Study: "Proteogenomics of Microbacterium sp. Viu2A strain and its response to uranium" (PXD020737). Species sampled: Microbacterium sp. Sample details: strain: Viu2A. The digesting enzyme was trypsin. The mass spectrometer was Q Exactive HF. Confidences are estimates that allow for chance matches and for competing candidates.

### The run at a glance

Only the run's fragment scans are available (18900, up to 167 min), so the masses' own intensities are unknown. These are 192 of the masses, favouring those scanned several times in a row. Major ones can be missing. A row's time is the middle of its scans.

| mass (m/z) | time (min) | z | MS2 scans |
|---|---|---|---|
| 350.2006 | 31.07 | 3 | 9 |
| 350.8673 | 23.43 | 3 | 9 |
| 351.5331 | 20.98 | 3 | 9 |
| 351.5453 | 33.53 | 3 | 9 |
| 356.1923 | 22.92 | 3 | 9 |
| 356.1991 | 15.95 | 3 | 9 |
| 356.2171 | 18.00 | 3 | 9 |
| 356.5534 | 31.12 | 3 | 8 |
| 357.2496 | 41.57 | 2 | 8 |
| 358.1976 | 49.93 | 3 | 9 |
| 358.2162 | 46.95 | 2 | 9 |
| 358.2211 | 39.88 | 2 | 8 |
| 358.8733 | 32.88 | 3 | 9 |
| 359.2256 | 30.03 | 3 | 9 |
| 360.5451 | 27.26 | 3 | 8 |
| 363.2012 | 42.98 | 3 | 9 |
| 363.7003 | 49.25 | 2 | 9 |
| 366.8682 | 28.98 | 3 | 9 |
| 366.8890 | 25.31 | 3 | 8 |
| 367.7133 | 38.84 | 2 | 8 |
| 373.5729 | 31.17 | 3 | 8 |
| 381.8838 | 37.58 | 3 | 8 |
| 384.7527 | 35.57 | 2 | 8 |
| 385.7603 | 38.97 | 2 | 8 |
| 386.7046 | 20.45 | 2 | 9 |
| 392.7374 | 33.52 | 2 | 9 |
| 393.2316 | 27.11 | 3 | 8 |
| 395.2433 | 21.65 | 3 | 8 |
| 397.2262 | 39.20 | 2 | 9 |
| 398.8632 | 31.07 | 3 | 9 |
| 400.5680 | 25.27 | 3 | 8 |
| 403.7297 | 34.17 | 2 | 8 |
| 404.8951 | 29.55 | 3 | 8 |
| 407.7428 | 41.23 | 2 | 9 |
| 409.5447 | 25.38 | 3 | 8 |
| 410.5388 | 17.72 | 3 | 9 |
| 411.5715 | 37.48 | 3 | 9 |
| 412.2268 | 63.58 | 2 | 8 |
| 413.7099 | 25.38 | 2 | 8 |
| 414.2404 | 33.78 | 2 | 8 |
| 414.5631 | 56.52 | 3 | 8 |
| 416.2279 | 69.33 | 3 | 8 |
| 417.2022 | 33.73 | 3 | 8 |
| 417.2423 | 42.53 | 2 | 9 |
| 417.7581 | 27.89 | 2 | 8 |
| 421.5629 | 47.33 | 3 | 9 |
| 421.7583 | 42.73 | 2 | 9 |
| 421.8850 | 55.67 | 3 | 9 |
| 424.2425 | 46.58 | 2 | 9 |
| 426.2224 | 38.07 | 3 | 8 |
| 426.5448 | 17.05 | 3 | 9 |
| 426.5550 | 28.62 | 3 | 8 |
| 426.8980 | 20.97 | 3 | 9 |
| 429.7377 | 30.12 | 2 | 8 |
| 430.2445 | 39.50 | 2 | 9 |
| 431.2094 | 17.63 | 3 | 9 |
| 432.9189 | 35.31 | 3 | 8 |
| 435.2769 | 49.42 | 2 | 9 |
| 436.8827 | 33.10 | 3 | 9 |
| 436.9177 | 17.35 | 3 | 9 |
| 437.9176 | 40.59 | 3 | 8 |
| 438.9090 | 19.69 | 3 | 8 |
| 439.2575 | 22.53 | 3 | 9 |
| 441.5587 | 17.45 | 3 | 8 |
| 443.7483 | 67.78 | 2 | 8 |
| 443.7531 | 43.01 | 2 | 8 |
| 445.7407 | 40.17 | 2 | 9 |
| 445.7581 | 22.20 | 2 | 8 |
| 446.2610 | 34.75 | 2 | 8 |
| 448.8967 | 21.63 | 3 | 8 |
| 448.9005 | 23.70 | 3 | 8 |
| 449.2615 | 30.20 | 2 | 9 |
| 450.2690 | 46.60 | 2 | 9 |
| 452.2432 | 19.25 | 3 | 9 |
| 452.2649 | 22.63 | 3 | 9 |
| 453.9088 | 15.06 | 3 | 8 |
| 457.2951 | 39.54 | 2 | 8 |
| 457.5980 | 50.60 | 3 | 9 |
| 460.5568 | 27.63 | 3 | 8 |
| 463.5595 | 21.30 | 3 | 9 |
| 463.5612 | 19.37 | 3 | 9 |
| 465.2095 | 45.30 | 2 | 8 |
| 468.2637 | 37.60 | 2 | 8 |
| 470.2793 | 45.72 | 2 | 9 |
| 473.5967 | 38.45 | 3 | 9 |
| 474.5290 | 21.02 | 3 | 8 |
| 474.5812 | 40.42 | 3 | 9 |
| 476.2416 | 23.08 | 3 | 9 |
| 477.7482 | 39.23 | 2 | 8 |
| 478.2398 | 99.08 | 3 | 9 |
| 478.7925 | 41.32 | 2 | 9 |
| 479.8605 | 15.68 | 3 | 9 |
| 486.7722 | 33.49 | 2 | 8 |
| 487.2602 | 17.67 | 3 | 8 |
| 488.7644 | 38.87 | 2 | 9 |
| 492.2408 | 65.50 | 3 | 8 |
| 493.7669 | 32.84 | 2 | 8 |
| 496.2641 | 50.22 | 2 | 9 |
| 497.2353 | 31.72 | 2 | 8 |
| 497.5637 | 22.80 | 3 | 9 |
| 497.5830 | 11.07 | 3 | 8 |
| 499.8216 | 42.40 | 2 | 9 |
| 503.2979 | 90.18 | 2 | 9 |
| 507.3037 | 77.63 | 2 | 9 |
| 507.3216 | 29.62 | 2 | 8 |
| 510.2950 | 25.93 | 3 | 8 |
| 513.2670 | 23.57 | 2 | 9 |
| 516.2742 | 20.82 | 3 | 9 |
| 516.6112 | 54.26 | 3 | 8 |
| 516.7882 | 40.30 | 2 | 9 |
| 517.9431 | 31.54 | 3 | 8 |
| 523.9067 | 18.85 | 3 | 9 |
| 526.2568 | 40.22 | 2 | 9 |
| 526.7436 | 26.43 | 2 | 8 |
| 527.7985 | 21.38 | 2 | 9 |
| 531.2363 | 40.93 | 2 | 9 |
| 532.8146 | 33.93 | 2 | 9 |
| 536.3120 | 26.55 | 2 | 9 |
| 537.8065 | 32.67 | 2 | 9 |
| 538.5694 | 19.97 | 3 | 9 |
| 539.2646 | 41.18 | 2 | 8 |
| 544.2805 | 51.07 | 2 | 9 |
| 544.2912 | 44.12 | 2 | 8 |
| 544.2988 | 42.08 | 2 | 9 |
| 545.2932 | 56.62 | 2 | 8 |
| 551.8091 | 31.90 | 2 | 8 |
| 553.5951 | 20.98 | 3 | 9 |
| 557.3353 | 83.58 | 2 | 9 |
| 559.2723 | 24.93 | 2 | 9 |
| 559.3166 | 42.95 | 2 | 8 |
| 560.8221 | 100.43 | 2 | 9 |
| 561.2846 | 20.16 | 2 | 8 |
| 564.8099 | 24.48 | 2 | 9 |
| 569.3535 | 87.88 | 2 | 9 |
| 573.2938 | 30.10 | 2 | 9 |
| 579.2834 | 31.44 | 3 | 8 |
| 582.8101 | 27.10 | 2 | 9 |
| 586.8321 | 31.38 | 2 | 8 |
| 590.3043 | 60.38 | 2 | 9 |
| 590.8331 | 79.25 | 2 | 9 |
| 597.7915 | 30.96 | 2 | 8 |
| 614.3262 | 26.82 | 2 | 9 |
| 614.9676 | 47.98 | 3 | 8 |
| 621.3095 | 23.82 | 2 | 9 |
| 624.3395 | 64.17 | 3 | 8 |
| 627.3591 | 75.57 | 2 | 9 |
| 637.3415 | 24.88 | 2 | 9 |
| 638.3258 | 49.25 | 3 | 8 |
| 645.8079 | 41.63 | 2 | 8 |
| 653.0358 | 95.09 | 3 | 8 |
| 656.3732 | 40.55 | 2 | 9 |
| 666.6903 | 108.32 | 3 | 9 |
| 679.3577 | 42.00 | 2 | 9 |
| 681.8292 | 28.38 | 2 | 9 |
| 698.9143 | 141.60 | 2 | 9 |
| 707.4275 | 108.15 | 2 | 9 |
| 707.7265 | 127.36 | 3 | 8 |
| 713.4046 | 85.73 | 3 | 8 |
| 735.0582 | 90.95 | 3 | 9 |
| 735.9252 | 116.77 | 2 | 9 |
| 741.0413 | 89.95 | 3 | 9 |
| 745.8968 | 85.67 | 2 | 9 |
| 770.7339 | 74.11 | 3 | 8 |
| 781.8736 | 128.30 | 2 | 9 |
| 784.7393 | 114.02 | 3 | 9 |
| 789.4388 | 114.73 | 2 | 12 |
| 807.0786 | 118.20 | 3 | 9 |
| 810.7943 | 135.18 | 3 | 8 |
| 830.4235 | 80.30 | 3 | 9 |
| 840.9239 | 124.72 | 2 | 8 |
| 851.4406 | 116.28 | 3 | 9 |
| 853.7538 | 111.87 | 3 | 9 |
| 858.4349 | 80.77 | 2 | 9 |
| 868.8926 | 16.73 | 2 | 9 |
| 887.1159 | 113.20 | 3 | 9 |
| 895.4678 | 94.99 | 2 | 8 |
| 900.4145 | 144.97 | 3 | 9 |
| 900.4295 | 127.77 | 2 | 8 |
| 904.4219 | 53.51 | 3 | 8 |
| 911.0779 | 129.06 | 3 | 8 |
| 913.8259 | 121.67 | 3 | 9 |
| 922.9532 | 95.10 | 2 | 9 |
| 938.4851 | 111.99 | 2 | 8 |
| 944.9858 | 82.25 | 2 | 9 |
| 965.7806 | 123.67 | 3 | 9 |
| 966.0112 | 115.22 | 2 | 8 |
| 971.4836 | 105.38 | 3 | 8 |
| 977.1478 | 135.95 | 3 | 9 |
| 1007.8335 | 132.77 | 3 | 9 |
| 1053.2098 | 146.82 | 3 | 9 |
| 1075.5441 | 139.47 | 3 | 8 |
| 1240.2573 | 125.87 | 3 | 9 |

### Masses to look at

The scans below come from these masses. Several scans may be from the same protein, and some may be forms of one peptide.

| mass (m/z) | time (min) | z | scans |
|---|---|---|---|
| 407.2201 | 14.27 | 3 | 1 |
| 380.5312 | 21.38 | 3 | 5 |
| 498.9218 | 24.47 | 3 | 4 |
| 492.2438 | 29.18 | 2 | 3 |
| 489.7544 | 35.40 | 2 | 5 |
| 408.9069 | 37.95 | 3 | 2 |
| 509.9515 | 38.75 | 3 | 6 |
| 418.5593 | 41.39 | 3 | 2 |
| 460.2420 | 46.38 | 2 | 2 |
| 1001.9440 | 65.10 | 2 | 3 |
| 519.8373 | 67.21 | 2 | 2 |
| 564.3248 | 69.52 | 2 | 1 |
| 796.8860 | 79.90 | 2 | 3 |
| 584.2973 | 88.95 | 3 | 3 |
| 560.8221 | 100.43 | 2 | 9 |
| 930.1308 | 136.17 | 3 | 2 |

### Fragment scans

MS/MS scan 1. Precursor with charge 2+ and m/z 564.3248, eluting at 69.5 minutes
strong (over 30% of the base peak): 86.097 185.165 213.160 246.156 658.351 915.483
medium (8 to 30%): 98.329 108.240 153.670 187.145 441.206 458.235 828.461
Suggested sequence: VLSGISLPDAR
P(correct): 0.99
Protein: Uncharacterized protein (PWF71_04930, A0AAJ5VD53, Microbacterium maritypicum)
Peaks accounted for:
185.165 a2
86.097 L/I immonium
246.156 y2
915.483 y9
658.351 y6
213.160 b2
458.235 y4
828.461 y8
441.206 y4-NH3

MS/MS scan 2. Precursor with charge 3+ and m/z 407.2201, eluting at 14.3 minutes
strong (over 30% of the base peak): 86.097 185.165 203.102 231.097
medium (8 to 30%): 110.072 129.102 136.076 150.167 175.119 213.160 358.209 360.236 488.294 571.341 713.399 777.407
Suggested sequence: VLTEAAM(+15.99)QGKR
P(correct): 0.99
Protein: DNA-directed RNA polymerase subunit beta' (rpoC, A0A4Y4B5L0, Microbacterium maritypicum)
Peaks accounted for:
185.165 a2
86.097 L/I immonium
203.102 internal-TE-CO
231.097 internal-TE
777.407 y7
213.160 b2
175.119 y1
488.294 y4
360.236 y3

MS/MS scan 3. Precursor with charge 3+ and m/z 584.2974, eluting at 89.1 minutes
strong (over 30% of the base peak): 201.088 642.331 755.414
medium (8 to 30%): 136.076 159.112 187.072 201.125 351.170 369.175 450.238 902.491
Suggested sequence: EGLSVAEYFIATHGTR
P(correct): 0.90
Protein: DNA-directed RNA polymerase subunit beta' (rpoC, A0A4Y4B5L0, Microbacterium maritypicum)
Peaks accounted for:
642.331 y6
755.414 y7
201.088 internal-AE
902.491 y8
136.076 Y immonium
187.072 b2
369.175 b4-H2O
201.125 internal-LS

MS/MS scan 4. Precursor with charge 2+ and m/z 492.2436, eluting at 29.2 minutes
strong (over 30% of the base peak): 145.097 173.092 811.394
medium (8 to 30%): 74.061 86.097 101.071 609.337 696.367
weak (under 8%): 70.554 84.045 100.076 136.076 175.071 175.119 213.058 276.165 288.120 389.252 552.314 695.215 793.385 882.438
Suggested sequence: TADSGYLTR
P(correct): 0.99
Protein: DNA-directed RNA polymerase subunit beta' (rpoC, A0A4Y4B5L0, Microbacterium maritypicum)
Peaks accounted for:
145.097 a2
811.394 y7
173.092 b2
696.367 y6
74.061 a1
609.337 y5
86.097 L/I immonium
389.252 y3
882.438 y8
288.120 b3
175.119 y1
276.165 y2
793.385 y7-H2O
552.314 y4
136.076 Y immonium

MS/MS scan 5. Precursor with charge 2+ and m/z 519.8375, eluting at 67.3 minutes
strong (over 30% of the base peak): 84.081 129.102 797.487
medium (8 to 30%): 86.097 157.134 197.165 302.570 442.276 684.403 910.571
Suggested sequence: KILELPGLR
P(correct): 0.99
Protein: Aspartate-semialdehyde dehydrogenase (NMQ05_13960, A0ACD4B3T0, Microbacterium maritypicum)
Peaks accounted for:
797.487 y7
84.081 K-NH3 immonium
684.403 y6
442.276 y4
86.097 L/I immonium
910.571 y8

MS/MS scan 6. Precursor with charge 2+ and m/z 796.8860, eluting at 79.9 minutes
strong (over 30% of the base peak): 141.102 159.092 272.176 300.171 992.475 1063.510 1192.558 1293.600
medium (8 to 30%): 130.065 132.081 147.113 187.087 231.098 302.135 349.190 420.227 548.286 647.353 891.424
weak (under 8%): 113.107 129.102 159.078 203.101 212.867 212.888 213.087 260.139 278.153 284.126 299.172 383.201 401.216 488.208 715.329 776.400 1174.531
Suggested sequence: IWTEATDEVQAAMK
P(correct): 0.99
Protein: DNA-directed RNA polymerase subunit beta' (rpoC, A0A4Y4B5L0, Microbacterium maritypicum)
Peaks accounted for:
1293.600 y12
272.176 a2
300.171 b2
159.092 W immonium
1063.510 y10
992.475 y9
1192.558 y11
548.286 y5
420.227 y4
891.424 y8
231.098 internal-TE
349.190 y3
647.353 y6
147.113 y1
302.135 internal-TEA
129.102 y1-H2O
776.400 y7
278.153 y2
401.216 b3
213.087 internal-TE-H2O
203.101 internal-TE-CO
1174.531 y11-H2O
299.172 internal-VQA
284.126 internal-TEA-H2O

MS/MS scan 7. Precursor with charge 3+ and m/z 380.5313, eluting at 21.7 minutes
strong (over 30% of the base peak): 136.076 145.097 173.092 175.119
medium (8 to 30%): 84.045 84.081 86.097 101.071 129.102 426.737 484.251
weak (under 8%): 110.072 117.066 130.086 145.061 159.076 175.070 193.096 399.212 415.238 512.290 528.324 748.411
Suggested sequence: TADSGYLTRR
P(correct): 0.90
Protein: DNA-directed RNA polymerase subunit beta' (rpoC, A0A4Y4B5L0, Microbacterium maritypicum)
Peaks accounted for:
145.097 a2
136.076 Y immonium
175.119 y1
173.092 b2
426.737 y7++
484.251 y8++
86.097 L/I immonium
117.066 internal-SG-CO
528.324 y4-NH3
145.061 internal-SG
748.411 y6-NH3
415.238 y3-NH3

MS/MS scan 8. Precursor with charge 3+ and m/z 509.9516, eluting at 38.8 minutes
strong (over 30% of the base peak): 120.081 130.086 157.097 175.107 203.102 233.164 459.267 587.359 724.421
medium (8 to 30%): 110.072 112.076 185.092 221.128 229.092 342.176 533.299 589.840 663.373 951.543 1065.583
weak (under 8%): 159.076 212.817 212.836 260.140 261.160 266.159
Suggested sequence: TTFLNNLHKGQVR
P(correct): 0.99
Protein: 30S ribosomal protein S1 (rpsA, A0ACD4B9M4, Microbacterium maritypicum)
Peaks accounted for:
120.081 F immonium
175.107 a2
724.421 y6
459.267 y4
203.102 b2
587.359 y5
233.164 internal-FL-CO
589.840 y10++
663.373 y11++
1065.583 y9
533.299 y9++
110.072 H immonium
185.092 b2-H2O
229.092 internal-NN
342.176 internal-LNN
951.543 y8
261.160 internal-FL
266.159 internal-HK

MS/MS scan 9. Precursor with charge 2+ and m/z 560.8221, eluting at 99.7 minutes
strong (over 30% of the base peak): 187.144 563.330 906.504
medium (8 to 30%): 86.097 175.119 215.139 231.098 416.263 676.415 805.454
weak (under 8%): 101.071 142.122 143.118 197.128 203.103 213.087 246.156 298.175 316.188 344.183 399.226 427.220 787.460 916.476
Suggested sequence: TLTELFGLAR
P(correct): 0.99
Protein: DNA-directed RNA polymerase subunit alpha (NMQ05_14460, A0ACD4B485, Microbacterium maritypicum)
Peaks accounted for:
187.144 a2
906.504 y8
563.330 y5
676.415 y6
215.139 b2
805.454 y7
416.263 y4
231.098 internal-TE
175.119 y1
86.097 L/I immonium
203.103 internal-TE-CO
344.183 internal-LTE
427.220 b4-H2O
298.175 b3-H2O
246.156 y2
213.087 internal-TE-H2O
316.188 b3
197.128 b2-H2O

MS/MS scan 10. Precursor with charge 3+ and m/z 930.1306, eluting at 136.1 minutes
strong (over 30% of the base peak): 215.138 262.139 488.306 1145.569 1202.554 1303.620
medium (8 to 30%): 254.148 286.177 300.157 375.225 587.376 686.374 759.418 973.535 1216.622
Suggested sequence: TLASDVVNESGEVLASAGDDVGDVLIDK
P(correct): 0.90
Protein: DNA-directed RNA polymerase subunit beta' (rpoC, A0A4Y4B5L0, Microbacterium maritypicum)
Peaks accounted for:
1145.569 y11
215.138 b2
488.306 y4
1303.620 y13
262.139 y2
1202.554 b12
759.418 y7
973.535 y9
686.374 b7
587.376 y5
1216.622 y12
286.177 b3
375.225 y3

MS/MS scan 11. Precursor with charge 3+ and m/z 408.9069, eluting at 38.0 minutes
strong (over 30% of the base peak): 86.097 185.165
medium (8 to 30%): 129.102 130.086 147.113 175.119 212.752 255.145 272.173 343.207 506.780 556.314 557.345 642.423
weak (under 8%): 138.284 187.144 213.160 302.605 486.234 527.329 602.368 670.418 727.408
Suggested sequence: LVERAEALAPR
P(correct): 0.99
Protein: DNA repair ATPase (MLI01_19190, A0A4Y4B9R2, Microbacterium maritypicum)
Peaks accounted for:
86.097 L/I immonium
185.165 a2
506.780 y9++
556.314 y10++
175.119 y1
343.207 y3
255.145 y2-NH3
272.173 y2
527.329 y5
727.408 y7
213.160 b2

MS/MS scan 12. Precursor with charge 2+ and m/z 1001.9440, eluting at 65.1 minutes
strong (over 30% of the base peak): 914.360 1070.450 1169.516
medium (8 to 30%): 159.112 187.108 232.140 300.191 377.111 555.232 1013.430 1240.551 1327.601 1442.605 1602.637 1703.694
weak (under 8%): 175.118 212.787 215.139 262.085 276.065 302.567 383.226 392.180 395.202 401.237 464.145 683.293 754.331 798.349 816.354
Suggested sequence: SVLTC(+57.02)DSAVGVC(+57.02)AQC(+57.02)YGR
P(correct): 0.99
Protein: DNA-directed RNA polymerase subunit beta' (rpoC, A0A4Y4B5L0, Microbacterium maritypicum)
Peaks accounted for:
1070.450 y9
914.360 y7
1169.516 y10
1327.601 y12
1602.637 y14
1442.605 y13
1240.551 y11
187.108 b2
1703.694 y15
159.112 a2
1013.430 y8
555.232 y4
232.140 y2
377.111 internal-TC(+57.02)D
300.191 b3
754.331 y6
215.139 internal-LT
816.354 b8-H2O
395.202 y3
401.237 b4
175.118 y1
383.226 b4-H2O
683.293 y5
464.145 internal-TC(+57.02)DS
276.065 internal-C(+57.02)D
262.085 internal-TC(+57.02)

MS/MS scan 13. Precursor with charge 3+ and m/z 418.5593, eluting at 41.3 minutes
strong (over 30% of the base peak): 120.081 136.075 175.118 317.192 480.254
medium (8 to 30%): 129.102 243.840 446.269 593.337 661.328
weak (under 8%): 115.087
Suggested sequence: FKAAGDALYAAR
P(correct): 0.90
Protein: DNA repair ATPase (MLI01_19190, A0A4Y4B9R2, Microbacterium maritypicum)
Peaks accounted for:
480.254 y4
136.075 Y immonium
175.118 y1
120.081 F immonium
317.192 y3
593.337 y5
661.328 b7

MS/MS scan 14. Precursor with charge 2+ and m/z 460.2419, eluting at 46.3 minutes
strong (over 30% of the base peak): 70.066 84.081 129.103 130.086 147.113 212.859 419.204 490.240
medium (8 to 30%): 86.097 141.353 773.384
Suggested sequence: RFDAPWK
P(correct): 0.98
Protein: DEAD/DEAH box helicase (NMQ05_13525, A0ACD4B3P9, Microbacterium maritypicum)
Peaks accounted for:
70.066 P immonium
490.240 b4
147.113 y1
84.081 K-NH3 immonium
130.086 y1-NH3
129.103 y1-H2O
419.204 b3
773.384 b6

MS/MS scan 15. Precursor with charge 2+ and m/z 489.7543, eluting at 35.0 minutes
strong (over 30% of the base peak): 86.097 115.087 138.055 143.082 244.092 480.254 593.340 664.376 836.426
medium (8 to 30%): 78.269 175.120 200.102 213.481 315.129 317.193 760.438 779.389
Relative to scan 13, this peptide measures about 275.16 Da lighter. Recurring here: scan 13's y1, y3, y4 and y5.
Suggested sequence: AAGDALYAAR
P(correct): 0.99
Protein: DNA repair ATPase (MLI01_19190, A0A4Y4B9R2, Microbacterium maritypicum)
Peaks accounted for:
115.087 a2
143.082 b2
480.254 y4
836.426 y8
664.376 y6
593.340 y5
86.097 L/I immonium
244.092 internal-AGD
200.102 b3
315.129 b4
317.193 y3
175.120 y1

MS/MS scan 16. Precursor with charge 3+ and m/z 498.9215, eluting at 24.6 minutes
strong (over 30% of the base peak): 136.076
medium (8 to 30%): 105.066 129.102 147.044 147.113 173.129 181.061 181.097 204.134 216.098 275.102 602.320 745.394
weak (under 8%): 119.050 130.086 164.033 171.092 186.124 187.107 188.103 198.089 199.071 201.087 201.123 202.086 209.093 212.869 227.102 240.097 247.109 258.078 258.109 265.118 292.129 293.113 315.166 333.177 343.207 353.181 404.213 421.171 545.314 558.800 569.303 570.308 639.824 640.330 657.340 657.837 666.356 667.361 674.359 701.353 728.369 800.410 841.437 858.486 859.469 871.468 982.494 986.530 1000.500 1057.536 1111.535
Suggested sequence: YQSINRETVAEGK
P(correct): 0.99
Protein: DNA-directed RNA polymerase subunit beta' (rpoC, A0A4Y4B5L0, Microbacterium maritypicum)
Peaks accounted for:
136.076 Y immonium
204.134 y2
216.098 internal-QS
129.102 y1-H2O
173.129 internal-SI-CO
602.320 y11++
147.113 y1
275.102 b2-NH3
292.129 b2
130.086 y1-NH3
871.468 y8-H2O
315.166 y3-H2O
666.356 y12++
186.124 y2-H2O
404.213 y4
258.109 internal-AEG
333.177 y3
201.123 internal-SI
657.837 y12-NH3++
187.107 y2-NH3
201.087 internal-AE
198.089 internal-QS-H2O
558.800 y10++
657.340 y12-H2O++
188.103 internal-QS-CO
240.097 internal-AEG-H2O

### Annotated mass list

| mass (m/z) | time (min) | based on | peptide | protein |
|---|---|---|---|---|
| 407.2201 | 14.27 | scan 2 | VLTEAAM(+15.99)QGKR | rpoC |
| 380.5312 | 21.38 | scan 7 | TADSGYLTRR | rpoC |
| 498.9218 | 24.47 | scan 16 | YQSINRETVAEGK | rpoC |
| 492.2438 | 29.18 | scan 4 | TADSGYLTR | rpoC |
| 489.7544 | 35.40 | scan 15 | AAGDALYAAR | DNA repair ATPase (A0A4Y4B9R2) |
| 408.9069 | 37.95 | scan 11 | LVERAEALAPR | DNA repair ATPase (A0A4Y4B9R2) |
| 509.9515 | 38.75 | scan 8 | TTFLNNLHKGQVR | rpsA |
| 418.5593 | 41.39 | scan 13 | FKAAGDALYAAR | DNA repair ATPase (A0A4Y4B9R2) |
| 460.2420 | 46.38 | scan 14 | RFDAPWK | DEAD/DEAH box helicase (A0ACD4B3P9) |
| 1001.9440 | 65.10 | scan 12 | SVLTC(+57.02)DSAVGVC(+57.02)AQC(+57.02)YGR | rpoC |
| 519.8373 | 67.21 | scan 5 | KILELPGLR | Aspartate-semialdehyde dehydrogenase (A0ACD4B3T0) |
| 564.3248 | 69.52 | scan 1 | VLSGISLPDAR | Uncharacterized protein (A0AAJ5VD53) |
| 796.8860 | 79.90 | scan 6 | IWTEATDEVQAAMK | rpoC |
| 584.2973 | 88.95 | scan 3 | EGLSVAEYFIATHGTR | rpoC |
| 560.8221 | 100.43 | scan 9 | TLTELFGLAR | DNA-directed RNA polymerase subunit alpha (A0ACD4B485) |
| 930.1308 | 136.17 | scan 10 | TLASDVVNESGEVLASAGDDVGDVLIDK | rpoC |

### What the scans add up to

- Scans 2, 3, 4, 6, 7, 10, 12 and 16: 8 peptides of DNA-directed RNA polymerase subunit beta' (rpoC, A0A4Y4B5L0, Microbacterium maritypicum). These scans cover residues 760-773, 825-840, 850-859, 907-934, 947-964, 1159-1171 and 1205-1215 of its 1291 residues.
- Scans 11, 13 and 15: 3 peptides of DNA repair ATPase (MLI01_19190, A0A4Y4B9R2, Microbacterium maritypicum). These scans cover residues 254-264 and 297-308 of its 450 residues.